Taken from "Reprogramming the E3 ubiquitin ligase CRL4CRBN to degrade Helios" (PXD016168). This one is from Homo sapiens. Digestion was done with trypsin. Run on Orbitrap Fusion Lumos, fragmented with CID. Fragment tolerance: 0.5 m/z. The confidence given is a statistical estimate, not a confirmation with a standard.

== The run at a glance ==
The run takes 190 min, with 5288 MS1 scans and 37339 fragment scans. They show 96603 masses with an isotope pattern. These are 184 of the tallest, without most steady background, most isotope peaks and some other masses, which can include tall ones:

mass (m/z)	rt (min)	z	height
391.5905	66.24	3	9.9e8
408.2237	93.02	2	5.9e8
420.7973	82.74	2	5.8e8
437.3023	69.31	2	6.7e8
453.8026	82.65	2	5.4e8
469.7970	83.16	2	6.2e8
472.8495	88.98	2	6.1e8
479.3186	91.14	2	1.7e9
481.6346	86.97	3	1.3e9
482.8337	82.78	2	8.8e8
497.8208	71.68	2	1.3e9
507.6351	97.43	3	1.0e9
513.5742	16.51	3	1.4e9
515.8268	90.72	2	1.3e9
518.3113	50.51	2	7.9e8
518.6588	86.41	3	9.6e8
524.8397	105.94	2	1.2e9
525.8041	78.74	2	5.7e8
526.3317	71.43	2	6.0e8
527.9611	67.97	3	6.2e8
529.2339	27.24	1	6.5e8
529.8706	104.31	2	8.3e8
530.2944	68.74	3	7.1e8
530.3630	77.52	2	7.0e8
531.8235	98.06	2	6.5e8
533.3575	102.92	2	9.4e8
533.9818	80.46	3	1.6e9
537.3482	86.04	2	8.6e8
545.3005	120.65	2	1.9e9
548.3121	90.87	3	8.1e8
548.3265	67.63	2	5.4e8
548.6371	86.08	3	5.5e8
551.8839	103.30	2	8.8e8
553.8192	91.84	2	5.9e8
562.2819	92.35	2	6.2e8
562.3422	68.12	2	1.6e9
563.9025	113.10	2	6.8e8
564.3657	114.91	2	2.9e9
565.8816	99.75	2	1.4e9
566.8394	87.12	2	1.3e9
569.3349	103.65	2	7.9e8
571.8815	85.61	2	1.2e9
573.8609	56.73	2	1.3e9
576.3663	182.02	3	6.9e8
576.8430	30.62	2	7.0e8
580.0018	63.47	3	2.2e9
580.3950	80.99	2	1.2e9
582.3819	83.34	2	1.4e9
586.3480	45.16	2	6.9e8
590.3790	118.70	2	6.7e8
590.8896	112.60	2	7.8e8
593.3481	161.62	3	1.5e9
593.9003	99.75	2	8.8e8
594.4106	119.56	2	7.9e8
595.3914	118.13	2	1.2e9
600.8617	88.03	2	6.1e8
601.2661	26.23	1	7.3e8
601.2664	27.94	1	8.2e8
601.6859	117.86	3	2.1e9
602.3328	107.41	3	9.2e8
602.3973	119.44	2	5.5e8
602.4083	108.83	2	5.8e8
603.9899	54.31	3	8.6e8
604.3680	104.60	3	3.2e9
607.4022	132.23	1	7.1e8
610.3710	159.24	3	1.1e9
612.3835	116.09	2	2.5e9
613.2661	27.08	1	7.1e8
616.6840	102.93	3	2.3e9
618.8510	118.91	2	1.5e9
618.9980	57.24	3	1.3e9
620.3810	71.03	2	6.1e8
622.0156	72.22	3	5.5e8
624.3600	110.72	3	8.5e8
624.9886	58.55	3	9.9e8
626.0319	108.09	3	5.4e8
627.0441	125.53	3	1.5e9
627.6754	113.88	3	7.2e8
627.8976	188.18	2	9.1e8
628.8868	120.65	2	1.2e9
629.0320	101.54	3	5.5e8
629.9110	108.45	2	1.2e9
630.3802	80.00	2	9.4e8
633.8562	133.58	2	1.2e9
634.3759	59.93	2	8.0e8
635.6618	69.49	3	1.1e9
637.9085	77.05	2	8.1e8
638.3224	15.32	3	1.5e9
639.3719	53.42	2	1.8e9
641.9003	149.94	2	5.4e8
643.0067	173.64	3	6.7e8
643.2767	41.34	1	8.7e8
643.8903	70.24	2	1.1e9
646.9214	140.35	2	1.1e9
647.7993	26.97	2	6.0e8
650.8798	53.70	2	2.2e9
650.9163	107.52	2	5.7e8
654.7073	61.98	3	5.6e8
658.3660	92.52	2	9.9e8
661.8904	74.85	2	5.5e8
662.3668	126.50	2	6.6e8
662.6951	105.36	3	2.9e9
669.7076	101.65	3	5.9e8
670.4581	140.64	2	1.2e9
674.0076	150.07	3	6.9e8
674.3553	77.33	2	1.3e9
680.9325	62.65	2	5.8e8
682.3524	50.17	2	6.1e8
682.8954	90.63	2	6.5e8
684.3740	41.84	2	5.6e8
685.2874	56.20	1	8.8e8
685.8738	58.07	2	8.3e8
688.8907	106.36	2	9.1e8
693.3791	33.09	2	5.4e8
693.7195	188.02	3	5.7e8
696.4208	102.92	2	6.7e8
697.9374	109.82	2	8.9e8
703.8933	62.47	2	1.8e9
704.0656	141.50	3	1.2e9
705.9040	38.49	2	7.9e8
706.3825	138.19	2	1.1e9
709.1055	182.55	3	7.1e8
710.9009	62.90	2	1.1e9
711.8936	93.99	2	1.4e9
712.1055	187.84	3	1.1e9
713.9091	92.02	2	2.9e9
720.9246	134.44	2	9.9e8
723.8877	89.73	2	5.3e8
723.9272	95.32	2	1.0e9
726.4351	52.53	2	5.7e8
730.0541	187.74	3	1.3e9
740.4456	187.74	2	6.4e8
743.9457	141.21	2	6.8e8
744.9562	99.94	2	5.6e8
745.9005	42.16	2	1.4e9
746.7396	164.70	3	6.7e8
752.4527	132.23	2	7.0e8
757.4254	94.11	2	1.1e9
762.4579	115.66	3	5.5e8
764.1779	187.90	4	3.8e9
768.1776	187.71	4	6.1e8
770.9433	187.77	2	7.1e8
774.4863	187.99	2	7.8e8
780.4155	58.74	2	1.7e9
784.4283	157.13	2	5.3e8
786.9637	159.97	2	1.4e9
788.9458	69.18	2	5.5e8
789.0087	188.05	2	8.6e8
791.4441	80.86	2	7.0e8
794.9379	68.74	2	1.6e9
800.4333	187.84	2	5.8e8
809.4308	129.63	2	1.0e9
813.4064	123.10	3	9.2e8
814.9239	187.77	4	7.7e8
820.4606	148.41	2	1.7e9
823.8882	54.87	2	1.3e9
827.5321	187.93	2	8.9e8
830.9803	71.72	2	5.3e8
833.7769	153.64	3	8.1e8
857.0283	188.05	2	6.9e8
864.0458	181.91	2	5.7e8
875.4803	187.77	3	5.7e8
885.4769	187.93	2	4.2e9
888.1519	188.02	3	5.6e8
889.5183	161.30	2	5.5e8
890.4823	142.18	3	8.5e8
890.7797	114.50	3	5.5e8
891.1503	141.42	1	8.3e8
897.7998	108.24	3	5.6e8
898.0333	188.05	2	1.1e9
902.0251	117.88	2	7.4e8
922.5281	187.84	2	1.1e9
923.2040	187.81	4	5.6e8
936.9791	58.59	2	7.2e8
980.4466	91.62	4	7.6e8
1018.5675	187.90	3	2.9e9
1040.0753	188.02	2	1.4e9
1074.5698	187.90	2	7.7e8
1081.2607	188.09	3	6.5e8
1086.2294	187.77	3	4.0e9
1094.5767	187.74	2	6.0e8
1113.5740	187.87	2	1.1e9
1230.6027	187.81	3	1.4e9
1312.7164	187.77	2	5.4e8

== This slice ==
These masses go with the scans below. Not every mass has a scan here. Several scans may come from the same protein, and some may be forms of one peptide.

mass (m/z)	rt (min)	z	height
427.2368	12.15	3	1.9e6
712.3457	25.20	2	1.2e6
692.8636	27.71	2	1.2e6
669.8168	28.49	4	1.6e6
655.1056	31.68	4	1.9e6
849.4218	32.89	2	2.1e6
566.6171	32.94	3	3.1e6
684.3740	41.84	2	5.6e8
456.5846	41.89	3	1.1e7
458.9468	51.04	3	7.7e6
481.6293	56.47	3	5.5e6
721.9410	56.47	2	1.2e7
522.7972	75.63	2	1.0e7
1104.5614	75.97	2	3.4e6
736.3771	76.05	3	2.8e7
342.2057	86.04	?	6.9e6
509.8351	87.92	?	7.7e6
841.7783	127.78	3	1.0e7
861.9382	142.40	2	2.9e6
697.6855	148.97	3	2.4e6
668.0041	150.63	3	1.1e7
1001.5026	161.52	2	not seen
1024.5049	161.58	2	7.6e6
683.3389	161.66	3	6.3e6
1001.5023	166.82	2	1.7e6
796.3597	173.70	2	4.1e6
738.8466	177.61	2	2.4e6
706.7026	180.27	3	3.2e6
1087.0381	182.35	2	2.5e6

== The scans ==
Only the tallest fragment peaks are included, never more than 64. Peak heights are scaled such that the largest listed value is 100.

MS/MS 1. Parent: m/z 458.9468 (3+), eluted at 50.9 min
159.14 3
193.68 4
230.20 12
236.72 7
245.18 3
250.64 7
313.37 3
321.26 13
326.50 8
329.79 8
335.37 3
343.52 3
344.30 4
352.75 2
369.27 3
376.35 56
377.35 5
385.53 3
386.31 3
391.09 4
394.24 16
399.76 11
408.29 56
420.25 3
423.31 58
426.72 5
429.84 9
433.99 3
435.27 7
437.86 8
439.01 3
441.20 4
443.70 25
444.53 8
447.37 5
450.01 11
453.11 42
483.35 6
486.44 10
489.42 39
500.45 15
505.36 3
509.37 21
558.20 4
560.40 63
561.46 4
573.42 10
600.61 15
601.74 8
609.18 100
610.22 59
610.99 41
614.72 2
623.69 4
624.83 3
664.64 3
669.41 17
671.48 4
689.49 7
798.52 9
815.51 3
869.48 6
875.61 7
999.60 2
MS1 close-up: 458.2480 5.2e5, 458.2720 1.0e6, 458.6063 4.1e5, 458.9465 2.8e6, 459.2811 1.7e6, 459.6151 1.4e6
Proposed peptides:
1) (tmt)-RNWEALK(tmt)	0.99
Protein: Pre-mRNA-processing factor 40 homolog A (PRPF40A, O75400)
Peak annotations:
y1 376.35
y2 489.42
y3 560.40
y4 689.49
y5 875.61
b1 386.31
b4 815.51
b4++ 408.29
b5++ 443.70
b6 999.60
y6-H2O++ 486.44
b2-NH3 483.35
b3-NH3 669.41
b2 or b6++ 500.45
prec-H2O+++ 453.11
immonium W 159.14
y1 isotope 377.35
y3 isotope 561.46

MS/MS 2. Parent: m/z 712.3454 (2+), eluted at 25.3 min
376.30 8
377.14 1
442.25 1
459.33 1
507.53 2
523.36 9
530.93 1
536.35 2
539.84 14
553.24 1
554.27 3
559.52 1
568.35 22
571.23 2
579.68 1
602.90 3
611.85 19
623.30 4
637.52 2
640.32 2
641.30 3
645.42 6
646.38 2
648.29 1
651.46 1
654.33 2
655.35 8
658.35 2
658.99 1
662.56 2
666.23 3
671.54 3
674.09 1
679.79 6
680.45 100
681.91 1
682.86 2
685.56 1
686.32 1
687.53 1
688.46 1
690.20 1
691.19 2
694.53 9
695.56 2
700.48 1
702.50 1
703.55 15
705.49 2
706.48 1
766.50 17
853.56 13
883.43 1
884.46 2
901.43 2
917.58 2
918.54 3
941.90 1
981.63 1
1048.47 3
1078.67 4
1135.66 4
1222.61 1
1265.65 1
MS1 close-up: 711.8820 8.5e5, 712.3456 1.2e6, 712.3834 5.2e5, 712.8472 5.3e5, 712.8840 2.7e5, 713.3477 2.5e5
Proposed peptides:
1) NSSGPQSGWM(ox)K(tmt)	0.99
Protein: Protein SCAF11 (SCAF11, Q99590)
Peak annotations:
y1 376.30
y2 523.36
y4 766.50
y5 853.56
y7 1078.67
y7++ 539.84
y8 1135.66
y8++ 568.35
y9++ 611.85
y10++ 655.35
b7 658.35
b10 1048.47
y9-H2O++ 602.90
b6-NH3 554.27
b7-H2O 640.32
b7-NH3 641.30
prec-H2O++ 703.55
y1 isotope 377.14

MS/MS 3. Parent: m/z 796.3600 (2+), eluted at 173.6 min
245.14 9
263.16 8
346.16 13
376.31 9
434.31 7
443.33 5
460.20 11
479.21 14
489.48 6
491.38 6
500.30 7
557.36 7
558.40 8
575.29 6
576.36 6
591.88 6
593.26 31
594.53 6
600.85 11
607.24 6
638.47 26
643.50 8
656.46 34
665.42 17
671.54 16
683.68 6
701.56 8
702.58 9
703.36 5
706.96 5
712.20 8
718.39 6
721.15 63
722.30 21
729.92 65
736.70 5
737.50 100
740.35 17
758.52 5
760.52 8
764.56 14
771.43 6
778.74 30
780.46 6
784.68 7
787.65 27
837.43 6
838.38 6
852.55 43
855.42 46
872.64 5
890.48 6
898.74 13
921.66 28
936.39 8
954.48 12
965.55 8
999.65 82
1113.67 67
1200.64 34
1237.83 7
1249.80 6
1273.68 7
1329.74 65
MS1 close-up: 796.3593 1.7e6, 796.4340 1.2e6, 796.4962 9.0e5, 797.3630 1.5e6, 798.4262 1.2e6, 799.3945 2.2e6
Proposed peptides:
1) (tmt)-GFGFVDFNSEED	0.99
Protein: Nucleolin (NCL, P19338)
Peak annotations:
y2 263.16
y4 479.21
y5 593.26
y6 740.35
y7 855.42
y8 954.48
b2 434.31
b3 491.38
b4 638.47
b5 737.50
b6 852.55
b7 999.65
b8 1113.67
b9 1200.64
b10 1329.74
y2-H2O 245.14
y5-H2O 575.29
y7-H2O 837.43
y8-H2O 936.39
prec-H2O++ 787.65

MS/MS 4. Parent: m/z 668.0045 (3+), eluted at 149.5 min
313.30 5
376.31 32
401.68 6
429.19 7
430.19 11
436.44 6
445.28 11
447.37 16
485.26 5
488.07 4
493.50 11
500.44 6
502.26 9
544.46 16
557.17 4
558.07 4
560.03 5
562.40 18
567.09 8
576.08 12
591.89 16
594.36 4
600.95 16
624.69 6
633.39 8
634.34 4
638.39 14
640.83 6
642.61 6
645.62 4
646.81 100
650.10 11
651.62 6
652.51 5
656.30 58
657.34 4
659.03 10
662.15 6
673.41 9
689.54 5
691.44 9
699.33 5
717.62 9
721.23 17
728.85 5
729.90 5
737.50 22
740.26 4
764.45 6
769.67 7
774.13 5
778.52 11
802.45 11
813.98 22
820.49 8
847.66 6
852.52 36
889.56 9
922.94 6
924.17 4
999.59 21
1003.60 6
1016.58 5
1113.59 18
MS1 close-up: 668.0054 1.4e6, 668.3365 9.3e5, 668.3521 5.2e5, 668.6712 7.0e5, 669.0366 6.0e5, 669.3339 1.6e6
Relative to scan 3, this peptide measures about 410.29 Da heavier. Recurring here: scan 3's b4, b5, b6, b7 and b8. Shifted by that mass: scan 3's y4 to 889.56 (y6 here), y5 to 1003.60 (y7 here).
Proposed peptides:
1) (tmt)-GFGFVDFNS(-h2o)EEDAK(tmt)	0.65
2) (tmt)-GFGFVDFNSE(-h2o)EDAK(tmt)	0.20
The fragments leave the site open.
Protein: Nucleolin (NCL, P19338)
Peak annotations for the first candidate:
y1 376.31
y2 447.37
y3 562.40
y4 691.44
y5 820.49
y6 889.56
y6++ 445.28
y7 1003.60
y7++ 502.26
y8++ 576.08
y9++ 633.39
b4 638.39
b5 737.50
b6 852.52
b7 999.59
b7++ 500.44
b8 1113.59
b9++ 591.89
b10++ 656.30
b11++ 721.23
b12++ 778.52
b13++ 813.98
y3-H2O 544.46
y4-H2O 673.41
y5-H2O 802.45
y7-H2O++ 493.50

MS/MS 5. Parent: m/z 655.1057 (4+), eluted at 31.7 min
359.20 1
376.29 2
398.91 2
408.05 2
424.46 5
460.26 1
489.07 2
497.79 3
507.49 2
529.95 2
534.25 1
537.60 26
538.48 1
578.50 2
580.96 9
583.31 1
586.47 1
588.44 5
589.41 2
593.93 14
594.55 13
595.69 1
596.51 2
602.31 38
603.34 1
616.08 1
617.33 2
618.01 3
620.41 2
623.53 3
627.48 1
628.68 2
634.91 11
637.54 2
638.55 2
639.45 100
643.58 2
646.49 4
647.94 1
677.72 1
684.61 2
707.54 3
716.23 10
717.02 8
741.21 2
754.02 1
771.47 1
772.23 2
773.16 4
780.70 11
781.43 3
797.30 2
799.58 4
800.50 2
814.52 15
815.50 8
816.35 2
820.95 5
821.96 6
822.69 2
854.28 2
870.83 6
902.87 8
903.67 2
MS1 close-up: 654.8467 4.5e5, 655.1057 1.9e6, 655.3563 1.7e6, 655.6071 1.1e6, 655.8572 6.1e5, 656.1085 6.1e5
Proposed peptides:
1) ETK(tmt)PEPM(ox)EEDLPENK(tmt)K(tmt)	0.99
Protein: Stress-induced-phosphoprotein 1 (STIP1, P31948)
Peak annotations:
y1 376.29
y3++ 424.46
y5++ 537.60
y6++ 593.93
y9++ 780.70
y11+++ 602.31
b3 588.44
b5 814.52
b8++ 594.55
b11++ 773.16
y12-H2O+++ or y12-NH3+++ 639.45
y8++ or b10++ 716.23
b3 isotope 589.41
b5 isotope 815.50

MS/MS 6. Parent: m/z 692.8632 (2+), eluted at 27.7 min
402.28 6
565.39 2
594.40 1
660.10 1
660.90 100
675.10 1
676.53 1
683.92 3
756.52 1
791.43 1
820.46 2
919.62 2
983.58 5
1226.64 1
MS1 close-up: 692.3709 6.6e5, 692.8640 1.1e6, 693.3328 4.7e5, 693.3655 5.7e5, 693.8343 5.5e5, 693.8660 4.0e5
Proposed peptides:
1) (tmt)-GDYPQ(deam)AM(ox)K(tmt)	0.80
Protein: Stress-induced-phosphoprotein 1 (STIP1, P31948), if the peptide is right
Peak annotations:
y3 594.40
y5 820.46
y6 983.58
b2 402.28
b3 565.39
b5 791.43
prec-H2O++ 683.92

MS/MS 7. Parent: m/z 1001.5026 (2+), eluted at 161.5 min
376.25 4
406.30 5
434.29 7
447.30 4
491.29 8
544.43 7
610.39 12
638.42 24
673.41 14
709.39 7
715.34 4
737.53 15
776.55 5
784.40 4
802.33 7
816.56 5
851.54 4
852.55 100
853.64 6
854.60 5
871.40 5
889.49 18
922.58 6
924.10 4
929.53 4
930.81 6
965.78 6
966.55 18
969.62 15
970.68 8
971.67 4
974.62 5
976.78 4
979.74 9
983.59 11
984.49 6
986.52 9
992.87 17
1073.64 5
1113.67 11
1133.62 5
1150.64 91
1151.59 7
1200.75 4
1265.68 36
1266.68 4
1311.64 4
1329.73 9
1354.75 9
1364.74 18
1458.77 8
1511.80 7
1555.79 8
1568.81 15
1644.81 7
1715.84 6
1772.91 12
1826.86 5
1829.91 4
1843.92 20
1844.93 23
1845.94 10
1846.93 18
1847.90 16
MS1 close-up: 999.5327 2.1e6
Relative to scan 3, the neutral mass is about 410.29 Da heavier. The peaks in common include that scan's b2, b3, b4, b5, b6, b8, b9 and b10. Shifted by that mass: that scan's y2 to 673.41 (y4 here), y4 to 889.49 (y6 here), y6 to 1150.64 (y8 here), y7 to 1265.68 (y9 here), y8 to 1364.74 (y10 here).
Proposed peptides:
1) (tmt)-GFGFVDFNSEED(-h2o)AK(tmt)	0.90
Protein: Nucleolin (NCL, P19338)
Peak annotations:
y1 376.25
y2 447.30
y3 544.43
y4 673.41
y6 889.49
y8 1150.64
y9 1265.68
y10 1364.74
y11 1511.80
y12 1568.81
y13 1715.84
b2 434.29
b3 491.29
b4 638.42
b5 737.53
b6 852.55
b8 1113.67
b9 1200.75
b10 1329.73
b11 1458.77
b12 1555.79
y5-H2O 784.40
y7-NH3 986.52
y8-NH3 1133.62
b10-H2O 1311.64
a2 406.30
a4 610.39
prec-H2O++ 992.87
b6 isotope 853.64
y8 isotope 1151.59
y9 isotope 1266.68

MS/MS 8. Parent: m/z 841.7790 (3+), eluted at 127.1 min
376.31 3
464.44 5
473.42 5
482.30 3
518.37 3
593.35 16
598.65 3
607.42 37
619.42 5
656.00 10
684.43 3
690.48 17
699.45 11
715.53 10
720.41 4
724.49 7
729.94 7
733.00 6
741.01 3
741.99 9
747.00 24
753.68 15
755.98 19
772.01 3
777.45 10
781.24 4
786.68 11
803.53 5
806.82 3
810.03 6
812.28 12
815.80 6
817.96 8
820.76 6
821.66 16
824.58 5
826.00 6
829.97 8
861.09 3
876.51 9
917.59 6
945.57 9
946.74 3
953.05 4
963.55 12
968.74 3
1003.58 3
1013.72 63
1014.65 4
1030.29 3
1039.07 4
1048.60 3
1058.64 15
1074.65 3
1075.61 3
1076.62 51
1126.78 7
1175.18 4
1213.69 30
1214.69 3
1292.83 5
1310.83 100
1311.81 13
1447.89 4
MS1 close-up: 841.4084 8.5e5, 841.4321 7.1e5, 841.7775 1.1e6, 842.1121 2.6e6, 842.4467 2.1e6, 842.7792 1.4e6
Proposed peptides:
1) (tmt)-DC(cam)TNGVSLHPSLPLLATASGQR	0.99
Protein: Telomerase Cajal body protein 1 (WRAP53, Q9BUR4)
Peak annotations:
y5 518.37
y6 619.42
y7 690.48
y8 803.53
y10 1013.72
y11 1126.78
y13 1310.83
y14 1447.89
y14++ 724.49
y15++ 781.24
y16++ 824.58
b4 720.41
b5 777.45
b6 876.51
b7 963.55
b8 1076.62
b11++ 699.45
b12++ 755.98
b14++ 861.09
b15++ 917.59
b16++ 953.05
b17++ 1003.58
b18++ 1039.07
b21++ 1175.18
y14-H2O++ 715.53
y15-H2O++ 772.01
b7-H2O 945.57
b8-H2O 1058.64
b12-H2O++ 747.00
a8 1048.60
y12++ or b9++ 607.42
y13++ or b10++ 656.00
b9 or y12 1213.69
b7-H2O isotope 946.74
y10 isotope 1014.65
y13 isotope 1311.81

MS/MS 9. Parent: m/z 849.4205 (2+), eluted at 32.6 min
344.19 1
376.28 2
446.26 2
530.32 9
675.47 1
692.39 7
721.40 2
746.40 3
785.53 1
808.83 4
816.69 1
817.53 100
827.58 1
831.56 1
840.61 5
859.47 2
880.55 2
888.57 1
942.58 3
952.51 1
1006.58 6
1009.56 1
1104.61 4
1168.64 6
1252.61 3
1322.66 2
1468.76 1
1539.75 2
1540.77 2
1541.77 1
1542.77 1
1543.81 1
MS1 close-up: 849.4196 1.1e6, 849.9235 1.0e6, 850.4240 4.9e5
Proposed peptides:
1) (tmt)-NADSELM(ox)PPPPER	0.90
Protein: Telomerase Cajal body protein 1 (WRAP53, Q9BUR4)
Peak annotations:
y6 692.39
y10 1168.64
b3 530.32
b5 746.40
b6 859.47
b7 1006.58
prec-H2O++ 840.61

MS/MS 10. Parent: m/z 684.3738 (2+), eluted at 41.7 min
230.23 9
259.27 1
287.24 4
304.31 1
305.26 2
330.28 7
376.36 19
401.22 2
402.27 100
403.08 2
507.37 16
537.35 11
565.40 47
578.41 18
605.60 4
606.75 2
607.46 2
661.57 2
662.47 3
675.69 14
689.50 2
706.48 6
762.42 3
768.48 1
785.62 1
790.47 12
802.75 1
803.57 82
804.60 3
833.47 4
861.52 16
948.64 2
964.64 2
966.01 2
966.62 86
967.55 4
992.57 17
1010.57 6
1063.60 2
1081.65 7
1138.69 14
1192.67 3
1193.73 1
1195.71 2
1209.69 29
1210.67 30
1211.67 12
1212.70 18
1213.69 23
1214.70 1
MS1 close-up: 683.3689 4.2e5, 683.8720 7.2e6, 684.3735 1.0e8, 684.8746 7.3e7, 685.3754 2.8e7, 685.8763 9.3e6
Proposed peptides:
1) (tmt)-GDYPQAMK(tmt)	0.99
Protein: Stress-induced-phosphoprotein 1 (STIP1, P31948)
Peak annotations:
y1 376.36
y2 507.37
y3 578.41
y4 706.48
y5 803.57
y6 966.62
y7 1081.65
b1 287.24
b2 402.27
b3 565.40
b4 662.47
b5 790.47
b6 861.52
b7 992.57
y4-NH3 689.50
y7-H2O 1063.60
a1 259.27
a3 537.35
a5 762.42
a6 833.47
a7 964.64
prec-H2O++ 675.69
b2 isotope 403.08
y5 isotope 804.60
y6 isotope 967.55

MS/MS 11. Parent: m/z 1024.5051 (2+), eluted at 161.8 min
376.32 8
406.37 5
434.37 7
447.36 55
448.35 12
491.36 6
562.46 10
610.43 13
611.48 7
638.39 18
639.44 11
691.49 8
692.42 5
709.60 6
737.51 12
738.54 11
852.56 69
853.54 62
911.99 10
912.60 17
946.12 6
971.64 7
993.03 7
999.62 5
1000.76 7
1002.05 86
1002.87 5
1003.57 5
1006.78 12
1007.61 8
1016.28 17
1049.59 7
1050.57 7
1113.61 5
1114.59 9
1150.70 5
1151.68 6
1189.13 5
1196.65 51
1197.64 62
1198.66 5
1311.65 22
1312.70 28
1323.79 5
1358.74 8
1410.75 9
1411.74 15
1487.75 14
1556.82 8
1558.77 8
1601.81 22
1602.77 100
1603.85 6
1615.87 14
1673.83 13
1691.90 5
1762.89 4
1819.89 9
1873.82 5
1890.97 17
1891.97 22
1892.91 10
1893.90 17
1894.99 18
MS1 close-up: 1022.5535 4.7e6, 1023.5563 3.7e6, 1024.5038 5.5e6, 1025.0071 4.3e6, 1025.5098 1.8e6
Against scan 7, the neutral mass is about 46.01 Da heavier. Shared peaks include scan 7's b2, b3, b4, b5, b6, b8, y1 and y2. Moved by the same mass: scan 7's b12 to 1601.81, y8 to 1196.65, y9 to 1311.65, y10 to 1410.75.
Proposed peptides:
1) (tmt)-GFGFVDFNS(fo)EEDAK(tmt)	0.85
Protein: Nucleolin (NCL, P19338)
Peak annotations:
y1 376.32
y2 447.36
y3 562.46
y4 691.49
y7 1049.59
y8 1196.65
y9 1311.65
y10 1410.75
b2 434.37
b3 491.36
b4 638.39
b5 737.51
b6 852.56
b7 999.62
b8 1113.61
b12 1601.81
a2 406.37
a4 610.43
a5 709.60
a7 971.64
y2 isotope 448.35

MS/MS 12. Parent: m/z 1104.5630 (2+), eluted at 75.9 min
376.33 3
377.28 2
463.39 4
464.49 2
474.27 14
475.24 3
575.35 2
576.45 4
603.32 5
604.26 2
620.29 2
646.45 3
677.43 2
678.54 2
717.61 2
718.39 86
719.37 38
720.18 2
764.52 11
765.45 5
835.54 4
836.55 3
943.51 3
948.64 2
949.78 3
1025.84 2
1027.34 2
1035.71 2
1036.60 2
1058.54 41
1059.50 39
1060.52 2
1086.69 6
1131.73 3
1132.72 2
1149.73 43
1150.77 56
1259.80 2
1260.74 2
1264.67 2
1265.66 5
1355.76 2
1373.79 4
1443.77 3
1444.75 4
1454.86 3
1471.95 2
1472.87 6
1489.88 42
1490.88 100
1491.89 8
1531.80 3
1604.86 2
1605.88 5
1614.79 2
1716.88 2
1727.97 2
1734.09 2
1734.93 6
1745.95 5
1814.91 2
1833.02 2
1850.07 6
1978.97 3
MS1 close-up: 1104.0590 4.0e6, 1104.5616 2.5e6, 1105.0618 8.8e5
Proposed peptides:
1) (tmt)-EDEDPQDGGSLASTLSK(tmt) via the M+1 peak	0.55
2) (tmt)-EDEDPQ(deam)DGGSLASTLSK(tmt)	0.40
The 1 Da shift has two readings: isotope or deamidation.
Protein: G patch domain-containing protein 8 (GPATCH8, Q9UKJ3)
Peak annotations for the first candidate:
y1 376.33
y2 463.39
y3 576.45
y4 677.43
y5 764.52
y6 835.54
y7 948.64
y8 1035.71
y10 1149.73
y11 1264.67
y13 1489.88
b2 474.27
b3 603.32
b4 718.39
b6 943.51
b7 1058.54
b12 1443.77
y10-H2O 1131.73
y13-H2O 1471.95
y13-NH3 1472.87
b14-NH3 1614.79
b16-NH3 1814.91
a3 575.35
b2 isotope 475.24
b3 isotope 604.26
b4 isotope 719.37
y5 isotope 765.45

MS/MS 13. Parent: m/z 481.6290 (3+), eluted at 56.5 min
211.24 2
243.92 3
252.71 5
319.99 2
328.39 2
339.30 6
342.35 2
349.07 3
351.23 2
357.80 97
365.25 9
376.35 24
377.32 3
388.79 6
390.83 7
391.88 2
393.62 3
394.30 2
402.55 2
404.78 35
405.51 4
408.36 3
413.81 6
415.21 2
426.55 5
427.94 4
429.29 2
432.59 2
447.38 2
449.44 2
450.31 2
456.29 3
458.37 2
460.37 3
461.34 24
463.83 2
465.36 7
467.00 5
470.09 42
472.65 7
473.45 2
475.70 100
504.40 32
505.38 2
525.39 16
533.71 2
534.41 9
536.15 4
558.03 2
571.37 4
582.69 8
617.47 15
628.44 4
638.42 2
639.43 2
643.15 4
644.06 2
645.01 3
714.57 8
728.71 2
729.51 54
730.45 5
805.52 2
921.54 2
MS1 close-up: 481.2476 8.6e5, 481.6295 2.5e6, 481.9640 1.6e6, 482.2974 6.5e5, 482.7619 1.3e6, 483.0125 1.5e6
Proposed peptides:
1) (tmt)-NNLGTPLQK(tmt)	0.99
Protein: G patch domain-containing protein 8 (GPATCH8, Q9UKJ3)
Peak annotations:
y1 376.35
y2 504.40
y2++ 252.71
y3 617.47
y4 714.57
y4++ 357.80
y5++ 408.36
b2 458.37
b3 571.37
b4 628.44
b5 729.51
b5++ 365.25
b6++ 413.81
b7++ 470.09
b8++ 534.41
b6-H2O++ 404.78
b7-H2O++ 461.34
b8-H2O++ 525.39
prec-H2O+++ 475.70
y1 isotope 377.32
y2 isotope 505.38
b5 isotope 730.45

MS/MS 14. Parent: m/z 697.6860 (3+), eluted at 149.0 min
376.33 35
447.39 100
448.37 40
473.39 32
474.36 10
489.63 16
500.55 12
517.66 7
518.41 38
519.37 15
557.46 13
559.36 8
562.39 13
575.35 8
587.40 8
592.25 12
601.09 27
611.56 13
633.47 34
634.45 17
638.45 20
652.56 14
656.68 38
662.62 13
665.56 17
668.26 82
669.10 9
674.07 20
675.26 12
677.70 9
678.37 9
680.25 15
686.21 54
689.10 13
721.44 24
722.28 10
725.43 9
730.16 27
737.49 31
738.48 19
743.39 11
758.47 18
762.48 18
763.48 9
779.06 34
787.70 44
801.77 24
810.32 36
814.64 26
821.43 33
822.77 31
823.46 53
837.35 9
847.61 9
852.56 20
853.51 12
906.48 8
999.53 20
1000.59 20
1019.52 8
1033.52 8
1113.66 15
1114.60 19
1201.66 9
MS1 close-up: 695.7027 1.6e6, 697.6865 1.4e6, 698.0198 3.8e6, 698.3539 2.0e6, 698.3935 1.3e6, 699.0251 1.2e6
Relative to scan 3, this peptide measures about 499.33 Da heavier. The peaks in common include that scan's b4, b5, b6, b7 and b8. Moved by the same mass: scan 3's y2 to 762.48 (y5 here).
Proposed peptides:
1) (tmt)-GFGFVDFNSEEDAK(tmt)A	0.99
Protein: Nucleolin (NCL, P19338)
Peak annotations:
y2 447.39
y3 518.41
y4 633.47
y5 762.48
b4 638.45
b5 737.49
b6 852.56
b7 999.53
b7++ 500.55
b8 1113.66
b8++ 557.46
b9++ 601.09
b10++ 665.56
b11++ 730.16
b12++ 787.70
b13++ 822.77
y9-H2O++ 611.56
b3-H2O 473.39
b10-H2O++ 656.68
y2 isotope 448.37
b3-H2O isotope 474.36
y3 isotope 519.37
y4 isotope 634.45
b5 isotope 738.48
y5 isotope 763.48
b6 isotope 853.51

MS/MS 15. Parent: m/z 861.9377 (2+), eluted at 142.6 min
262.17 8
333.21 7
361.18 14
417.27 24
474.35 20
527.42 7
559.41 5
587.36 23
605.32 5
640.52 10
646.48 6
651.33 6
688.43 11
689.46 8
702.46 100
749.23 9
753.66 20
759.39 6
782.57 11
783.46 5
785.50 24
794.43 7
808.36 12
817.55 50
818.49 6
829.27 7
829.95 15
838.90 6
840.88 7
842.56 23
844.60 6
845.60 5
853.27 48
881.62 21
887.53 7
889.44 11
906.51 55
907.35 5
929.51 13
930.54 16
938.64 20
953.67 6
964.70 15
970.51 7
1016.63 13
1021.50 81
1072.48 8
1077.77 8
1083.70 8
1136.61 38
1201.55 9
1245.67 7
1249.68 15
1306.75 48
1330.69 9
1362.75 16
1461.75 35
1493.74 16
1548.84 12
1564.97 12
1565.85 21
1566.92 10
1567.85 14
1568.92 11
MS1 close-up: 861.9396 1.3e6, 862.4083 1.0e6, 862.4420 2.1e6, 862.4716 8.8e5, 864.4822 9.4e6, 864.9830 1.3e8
Proposed peptides:
1) (tmt)-MLLN(deam)DFLNDQNR	0.99
Protein: Hydroxymethylglutaryl-CoA synthase, cytoplasmic (HMGCS1, Q01581)
Peak annotations:
y3 417.27
y5 646.48
y6 759.39
y7 906.51
y8 1021.50
y9 1136.61
y10 1249.68
y11 1362.75
b1 361.18
b2 474.35
b3 587.36
b4 702.46
b5 817.55
b6 964.70
b7 1077.77
b9 1306.75
b11 1548.84
y7-NH3 889.44
a1 333.21
a3 559.41
prec-H2O++ 853.27
b5 isotope 818.49
y7 isotope 907.35

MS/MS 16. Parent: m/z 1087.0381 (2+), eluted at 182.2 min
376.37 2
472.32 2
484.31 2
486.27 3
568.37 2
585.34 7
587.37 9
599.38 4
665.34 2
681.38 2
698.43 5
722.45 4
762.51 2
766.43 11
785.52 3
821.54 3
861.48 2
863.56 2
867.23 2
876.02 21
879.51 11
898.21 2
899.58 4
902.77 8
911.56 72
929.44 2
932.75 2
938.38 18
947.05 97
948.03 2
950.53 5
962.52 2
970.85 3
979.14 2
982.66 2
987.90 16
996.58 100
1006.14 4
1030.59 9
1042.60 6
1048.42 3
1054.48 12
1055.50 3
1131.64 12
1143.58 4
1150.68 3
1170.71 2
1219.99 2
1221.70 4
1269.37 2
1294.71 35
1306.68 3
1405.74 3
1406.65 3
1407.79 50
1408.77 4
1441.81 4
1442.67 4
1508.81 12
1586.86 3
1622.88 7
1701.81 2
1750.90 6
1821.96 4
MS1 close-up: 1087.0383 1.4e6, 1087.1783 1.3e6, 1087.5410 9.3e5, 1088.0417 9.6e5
Proposed peptides:
1) (tmt)-ELDPTNMTYITNQAAVY	0.99
Protein: Stress-induced-phosphoprotein 1 (STIP1, P31948)
Peak annotations:
y6 665.34
y7 766.43
y8 879.51
y9 1042.60
y10 1143.58
y14 1586.86
y15 1701.81
b2 472.32
b3 587.37
b5 785.52
b6 899.58
b7 1030.59
b8 1131.64
b9 1294.71
b10 1407.79
b11 1508.81
b12 1622.88
b13 1750.90
b14 1821.96
y8-H2O 861.48
b10 isotope 1408.77

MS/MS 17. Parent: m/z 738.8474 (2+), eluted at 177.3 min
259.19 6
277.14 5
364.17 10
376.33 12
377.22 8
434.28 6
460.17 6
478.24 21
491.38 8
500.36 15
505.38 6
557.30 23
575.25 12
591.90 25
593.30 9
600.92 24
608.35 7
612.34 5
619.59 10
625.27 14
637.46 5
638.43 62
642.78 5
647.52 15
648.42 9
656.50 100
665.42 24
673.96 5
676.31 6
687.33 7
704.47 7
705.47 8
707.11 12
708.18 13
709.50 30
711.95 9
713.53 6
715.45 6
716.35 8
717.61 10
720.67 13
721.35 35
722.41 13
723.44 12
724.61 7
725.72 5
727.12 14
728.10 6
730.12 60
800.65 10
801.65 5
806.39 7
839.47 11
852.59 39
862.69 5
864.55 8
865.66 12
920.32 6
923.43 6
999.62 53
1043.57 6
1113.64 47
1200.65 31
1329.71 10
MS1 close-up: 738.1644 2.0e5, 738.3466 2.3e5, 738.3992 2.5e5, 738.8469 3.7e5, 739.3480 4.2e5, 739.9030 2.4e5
Compared with scan 3, the neutral mass is about 115.03 Da lighter. Recurring here: that scan's b2, b3, b4, b6, b7, b8, b9 and b10. Moved by the same mass: scan 3's y4 to 364.17 (y3 here), y5 to 478.24 (y4 here), y6 to 625.27 (y5 here), y8 to 839.47 (y7 here).
Proposed peptides:
1) (tmt)-GFGFVDFNSEE	0.99
Protein: Nucleolin (NCL, P19338)
Peak annotations:
y2 277.14
y3 364.17
y4 478.24
y5 625.27
y7 839.47
y9 1043.57
b2 434.28
b3 491.38
b4 638.43
b6 852.59
b7 999.62
b8 1113.64
b9 1200.65
b10 1329.71
y4-H2O 460.17
y5-NH3 608.35
a5 709.50
prec-H2O++ 730.12

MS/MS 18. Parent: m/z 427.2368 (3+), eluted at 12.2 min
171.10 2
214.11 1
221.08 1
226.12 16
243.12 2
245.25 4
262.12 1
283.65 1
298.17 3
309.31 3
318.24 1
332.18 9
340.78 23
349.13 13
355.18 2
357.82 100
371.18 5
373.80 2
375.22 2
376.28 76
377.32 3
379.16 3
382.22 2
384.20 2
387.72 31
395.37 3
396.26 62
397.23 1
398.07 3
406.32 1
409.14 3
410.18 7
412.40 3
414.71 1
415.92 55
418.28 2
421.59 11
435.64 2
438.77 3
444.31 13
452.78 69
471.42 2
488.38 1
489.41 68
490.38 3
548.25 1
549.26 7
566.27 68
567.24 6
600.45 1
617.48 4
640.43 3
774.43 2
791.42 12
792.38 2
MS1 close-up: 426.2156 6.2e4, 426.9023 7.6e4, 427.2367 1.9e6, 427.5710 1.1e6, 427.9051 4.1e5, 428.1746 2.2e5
Proposed peptides:
1) HEANNPQLK(tmt)	0.99
Protein: Stress-induced-phosphoprotein 1 (STIP1, P31948)
Peak annotations:
y1 376.28
y2 489.41
y2++ 245.25
y3 617.48
y3++ 309.31
y4++ 357.82
b5 566.27
b6++ 332.18
b7 791.42
b7++ 396.26
b8++ 452.78
b5-NH3 549.26
prec-H2O+++ 421.59
y1 isotope 377.32
y2 isotope 490.38
b5 isotope 567.24
b7 isotope 792.38

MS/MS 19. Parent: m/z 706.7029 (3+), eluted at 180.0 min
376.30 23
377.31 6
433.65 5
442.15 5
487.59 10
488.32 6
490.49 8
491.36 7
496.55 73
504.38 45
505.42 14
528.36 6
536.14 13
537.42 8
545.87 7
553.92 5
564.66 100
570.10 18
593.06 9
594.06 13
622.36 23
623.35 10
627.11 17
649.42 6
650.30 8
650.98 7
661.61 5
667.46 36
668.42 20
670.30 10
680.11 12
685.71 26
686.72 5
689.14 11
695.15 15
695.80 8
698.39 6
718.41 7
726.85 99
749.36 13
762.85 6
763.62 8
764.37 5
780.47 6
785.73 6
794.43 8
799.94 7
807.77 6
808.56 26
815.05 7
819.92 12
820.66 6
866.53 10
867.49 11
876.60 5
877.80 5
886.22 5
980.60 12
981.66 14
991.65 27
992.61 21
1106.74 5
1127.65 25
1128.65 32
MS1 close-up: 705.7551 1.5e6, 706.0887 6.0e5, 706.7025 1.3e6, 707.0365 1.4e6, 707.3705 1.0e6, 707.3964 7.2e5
Proposed peptides:
1) (tmt)-FMNPFNM(ox)PNLYQK(tmt)	0.99
Protein: Stress-induced-phosphoprotein 1 (STIP1, P31948)
Peak annotations:
y1 376.30
y2 504.38
y3 667.46
y4 780.47
y6 991.65
y6++ 496.55
y7++ 570.10
y8++ 627.11
y10++ 749.36
b3 622.36
b5 866.53
b6 980.60
b7 1127.65
b7++ 564.66
b10++ 726.85
y3-H2O 649.42
y5-H2O 876.60
y2 isotope 505.42
b3 isotope 623.35
y3 isotope 668.42
y6 isotope 992.61

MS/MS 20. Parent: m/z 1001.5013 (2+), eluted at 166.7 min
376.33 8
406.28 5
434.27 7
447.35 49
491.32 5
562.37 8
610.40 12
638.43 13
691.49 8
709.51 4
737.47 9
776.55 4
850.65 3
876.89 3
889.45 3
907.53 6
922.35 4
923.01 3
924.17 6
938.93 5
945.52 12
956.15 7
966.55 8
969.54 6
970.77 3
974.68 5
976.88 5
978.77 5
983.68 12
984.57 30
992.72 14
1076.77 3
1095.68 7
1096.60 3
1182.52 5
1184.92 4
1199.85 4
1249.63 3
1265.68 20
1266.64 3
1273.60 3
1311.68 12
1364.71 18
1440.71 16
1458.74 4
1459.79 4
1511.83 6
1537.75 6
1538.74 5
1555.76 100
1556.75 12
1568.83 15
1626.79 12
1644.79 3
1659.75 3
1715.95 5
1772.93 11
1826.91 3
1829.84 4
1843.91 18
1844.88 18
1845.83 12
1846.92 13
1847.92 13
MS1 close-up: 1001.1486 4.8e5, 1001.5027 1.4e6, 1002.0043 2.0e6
The same precursor as scan 7, but 5 min later. A modification may sit on another residue here, which would move the fragments between the two sites. Recurring here: scan 7's b12, y1, y2, y9, y10, y11, y12 and y13.
Proposed peptides:
1) (tmt)-GFGFVD(-h2o)FNSEEDAK(tmt)	0.85
Protein: Nucleolin (NCL, P19338)
Peak annotations:
y1 376.33
y2 447.35
y3 562.37
y4 691.49
y6 907.53
y9 1265.68
y10 1364.71
y11 1511.83
y12 1568.83
y13 1715.95
b2 434.27
b3 491.32
b4 638.43
b5 737.47
b8 1095.68
b9 1182.52
b10 1311.68
b11 1440.71
b12 1555.76
b13 1626.79
y6-H2O 889.45
b12-H2O 1537.75
a2 406.28
a4 610.40
a5 709.51
prec-H2O++ 992.72
b8 isotope 1096.60
y9 isotope 1266.64
b12 isotope 1556.75

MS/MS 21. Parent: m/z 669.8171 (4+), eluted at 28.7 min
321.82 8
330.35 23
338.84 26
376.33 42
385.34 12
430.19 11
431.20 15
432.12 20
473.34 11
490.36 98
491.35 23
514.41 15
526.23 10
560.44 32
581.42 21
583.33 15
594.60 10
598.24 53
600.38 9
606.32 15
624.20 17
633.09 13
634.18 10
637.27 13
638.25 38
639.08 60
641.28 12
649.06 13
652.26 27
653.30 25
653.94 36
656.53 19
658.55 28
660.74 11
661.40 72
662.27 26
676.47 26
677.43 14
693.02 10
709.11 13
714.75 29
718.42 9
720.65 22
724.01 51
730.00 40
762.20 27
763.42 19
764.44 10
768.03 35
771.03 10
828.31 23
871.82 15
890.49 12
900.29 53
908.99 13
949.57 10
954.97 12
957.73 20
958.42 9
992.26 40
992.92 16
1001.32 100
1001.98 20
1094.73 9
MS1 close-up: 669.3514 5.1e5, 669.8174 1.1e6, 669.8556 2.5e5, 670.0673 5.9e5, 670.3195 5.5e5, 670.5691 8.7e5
Proposed peptides:
1) (tmt)-ESHWEENRNEN(deam)SGNSWNK(tmt)	0.50
2) (tmt)-ESHWEENRN(deam)ENSGNSWNK(tmt)	0.30
3) (tmt)-ESHWEEN(deam)RNENSGNSWNK(tmt)	0.15
The fragments leave the site open.
Protein: Protein SCAF11 (SCAF11, Q99590)
Peak annotations for the first candidate:
y1 376.33
y2 490.36
y3 676.47
y3++ 338.84
b3 583.33
b4++ 385.34
b10++ 771.03
b11++ 828.31
b12++ 871.82
b13++ 900.29
b14++ 957.73
b14+++ 639.08
b15++ 1001.32
b16+++ 730.00
y2-NH3 473.34
b6++ or b10+++ 514.41
y2 isotope 491.35
y3 isotope 677.43

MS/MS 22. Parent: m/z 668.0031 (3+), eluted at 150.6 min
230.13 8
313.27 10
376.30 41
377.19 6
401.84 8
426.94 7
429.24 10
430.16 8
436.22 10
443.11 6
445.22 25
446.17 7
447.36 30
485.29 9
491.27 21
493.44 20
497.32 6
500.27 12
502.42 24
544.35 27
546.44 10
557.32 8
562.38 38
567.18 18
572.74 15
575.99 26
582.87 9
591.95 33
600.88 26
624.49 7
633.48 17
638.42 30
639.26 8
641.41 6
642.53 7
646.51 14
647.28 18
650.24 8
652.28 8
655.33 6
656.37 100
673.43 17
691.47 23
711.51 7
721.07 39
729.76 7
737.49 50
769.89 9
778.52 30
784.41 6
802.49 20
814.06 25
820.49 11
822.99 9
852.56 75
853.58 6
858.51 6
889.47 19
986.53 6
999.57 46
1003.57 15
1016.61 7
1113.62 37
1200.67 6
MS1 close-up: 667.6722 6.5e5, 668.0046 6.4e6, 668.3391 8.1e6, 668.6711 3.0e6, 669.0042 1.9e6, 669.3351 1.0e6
Proposed peptides:
1) (tmt)-GFGFVDFNSE(-h2o)EDAK(tmt)	0.45
2) (tmt)-GFGFVDFNS(-h2o)EEDAK(tmt)	0.20
3) (tmt)-GFGFVDFNSEED(-h2o)AK(tmt)	0.10
4) (tmt)-GFGFVDFNSEE(-h2o)DAK(tmt)	0.10
The fragments leave the site open.
Protein: Nucleolin (NCL, P19338)
Peak annotations for the first candidate:
y1 376.30
y2 447.36
y3 562.38
y4 691.47
y5 802.49
y5++ 401.84
y6 889.47
y6++ 445.22
y7 1003.57
y7++ 502.42
y8++ 575.99
y9++ 633.48
y13++ 858.51
b4 638.42
b5 737.49
b6 852.56
b7 999.57
b7++ 500.27
b8 1113.62
b8++ 557.32
b9 1200.67
b9++ 600.88
b10++ 656.37
b11++ 721.07
b12++ 778.52
b13++ 814.06
y3-H2O 544.35
y4-H2O 673.43
y5-H2O 784.41
y7-NH3 986.53
y7-H2O++ 493.44
y9-H2O++ 624.49
b9-H2O++ 591.95
b3 or b7-H2O++ 491.27
y1 isotope 377.19
b4 isotope 639.26
b6 isotope 853.58

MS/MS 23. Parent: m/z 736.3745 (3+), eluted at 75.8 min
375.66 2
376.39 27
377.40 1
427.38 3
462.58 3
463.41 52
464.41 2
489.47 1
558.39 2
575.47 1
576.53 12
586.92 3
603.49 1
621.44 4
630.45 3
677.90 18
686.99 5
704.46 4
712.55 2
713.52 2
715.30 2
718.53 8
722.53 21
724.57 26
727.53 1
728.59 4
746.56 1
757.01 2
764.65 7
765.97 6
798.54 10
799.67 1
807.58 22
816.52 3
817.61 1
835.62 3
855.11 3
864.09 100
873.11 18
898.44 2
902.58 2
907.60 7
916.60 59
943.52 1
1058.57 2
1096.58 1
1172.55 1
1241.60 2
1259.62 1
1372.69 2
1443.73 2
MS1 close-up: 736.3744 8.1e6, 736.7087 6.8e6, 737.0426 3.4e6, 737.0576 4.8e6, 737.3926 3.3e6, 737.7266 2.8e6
Proposed peptides:
1) (tmt)-EDEDPQDGGSLASTLSK(tmt)	0.99
Protein: G patch domain-containing protein 8 (GPATCH8, Q9UKJ3)
Peak annotations:
y1 376.39
y2 463.41
y3 576.53
y5 764.65
y6 835.62
b4 718.53
b6 943.52
b7 1058.57
b9++ 586.92
b10 1259.62
b10++ 630.45
b11 1372.69
b11++ 686.99
b12 1443.73
b12++ 722.53
b13++ 765.97
b14++ 816.52
b15++ 873.11
b16++ 916.60
b5-NH3 798.54
b10-H2O++ 621.44
b11-H2O++ 677.90
b12-H2O++ 713.52
b13-H2O++ 757.01
b14-H2O++ 807.58
b15-H2O++ 864.09
b16-H2O++ 907.60
y1 isotope 377.40
y2 isotope 464.41
b5-NH3 isotope 799.67

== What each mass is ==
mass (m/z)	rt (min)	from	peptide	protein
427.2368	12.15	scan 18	HEANNPQLK(tmt)	STIP1
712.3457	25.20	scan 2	NSSGPQSGWM(ox)K(tmt)	SCAF11
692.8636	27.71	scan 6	(tmt)-GDYPQ(deam)AM(ox)K(tmt) (uncertain)	STIP1, if the peptide is right
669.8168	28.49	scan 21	(tmt)-ESHWEENRNEN(deam)SGNSWNK(tmt) (site uncertain)	SCAF11
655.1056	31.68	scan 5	ETK(tmt)PEPM(ox)EEDLPENK(tmt)K(tmt)	STIP1
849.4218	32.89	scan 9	(tmt)-NADSELM(ox)PPPPER	WRAP53
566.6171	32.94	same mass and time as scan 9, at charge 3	(tmt)-NADSELM(ox)PPPPER	WRAP53
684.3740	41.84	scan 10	(tmt)-GDYPQAMK(tmt)	STIP1
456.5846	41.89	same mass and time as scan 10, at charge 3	(tmt)-GDYPQAMK(tmt)	STIP1
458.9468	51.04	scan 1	(tmt)-RNWEALK(tmt)	PRPF40A
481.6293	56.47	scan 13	(tmt)-NNLGTPLQK(tmt)	GPATCH8
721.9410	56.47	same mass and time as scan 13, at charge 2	(tmt)-NNLGTPLQK(tmt)	GPATCH8
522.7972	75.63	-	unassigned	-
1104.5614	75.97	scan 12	(tmt)-EDEDPQDGGSLASTLSK(tmt) via the M+1 peak (uncertain)	GPATCH8
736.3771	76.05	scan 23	(tmt)-EDEDPQDGGSLASTLSK(tmt)	GPATCH8
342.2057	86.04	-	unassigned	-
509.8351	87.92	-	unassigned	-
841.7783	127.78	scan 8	(tmt)-DC(cam)TNGVSLHPSLPLLATASGQR	WRAP53
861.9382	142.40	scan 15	(tmt)-MLLN(deam)DFLNDQNR	HMGCS1
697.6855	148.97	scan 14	(tmt)-GFGFVDFNSEEDAK(tmt)A	NCL
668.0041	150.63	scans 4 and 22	(tmt)-GFGFVDFNS(-h2o)EEDAK(tmt) (site uncertain)	NCL
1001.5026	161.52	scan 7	(tmt)-GFGFVDFNSEED(-h2o)AK(tmt)	NCL
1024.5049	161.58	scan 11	(tmt)-GFGFVDFNS(fo)EEDAK(tmt)	NCL
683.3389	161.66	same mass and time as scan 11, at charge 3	(tmt)-GFGFVDFNS(fo)EEDAK(tmt)	NCL
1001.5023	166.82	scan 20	(tmt)-GFGFVD(-h2o)FNSEEDAK(tmt)	NCL
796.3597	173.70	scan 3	(tmt)-GFGFVDFNSEED	NCL
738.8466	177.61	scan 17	(tmt)-GFGFVDFNSEE	NCL
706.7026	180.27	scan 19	(tmt)-FMNPFNM(ox)PNLYQK(tmt)	STIP1
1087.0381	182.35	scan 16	(tmt)-ELDPTNMTYITNQAAVY	STIP1

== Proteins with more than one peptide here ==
- Scans 2 and 21: 2 peptides of Protein SCAF11 (SCAF11, Q99590). These scans cover residues 1044-1061 and 1168-1178 of its 1463 residues.
- Scans 3, 4, 7, 11, 14, 17, 20 and 22: 4 peptides of Nucleolin (NCL, P19338). These scans cover residues 611-625 of its 710 residues.
- Scans 5, 10, 16, 18 and 19: 5 peptides of Stress-induced-phosphoprotein 1 (STIP1, P31948). These scans cover residues 101-109, 124-136, 208-223, 253-269 and 374-381 of its 543 residues. Scan 6 may belong here too.
- Scans 8 and 9: 2 peptides of Telomerase Cajal body protein 1 (WRAP53, Q9BUR4). These scans cover residues 35-47 and 462-483 of its 548 residues.
- Scans 12, 13 and 23: 2 peptides of G patch domain-containing protein 8 (GPATCH8, Q9UKJ3). These scans cover residues 289-297 and 360-376 of its 1502 residues.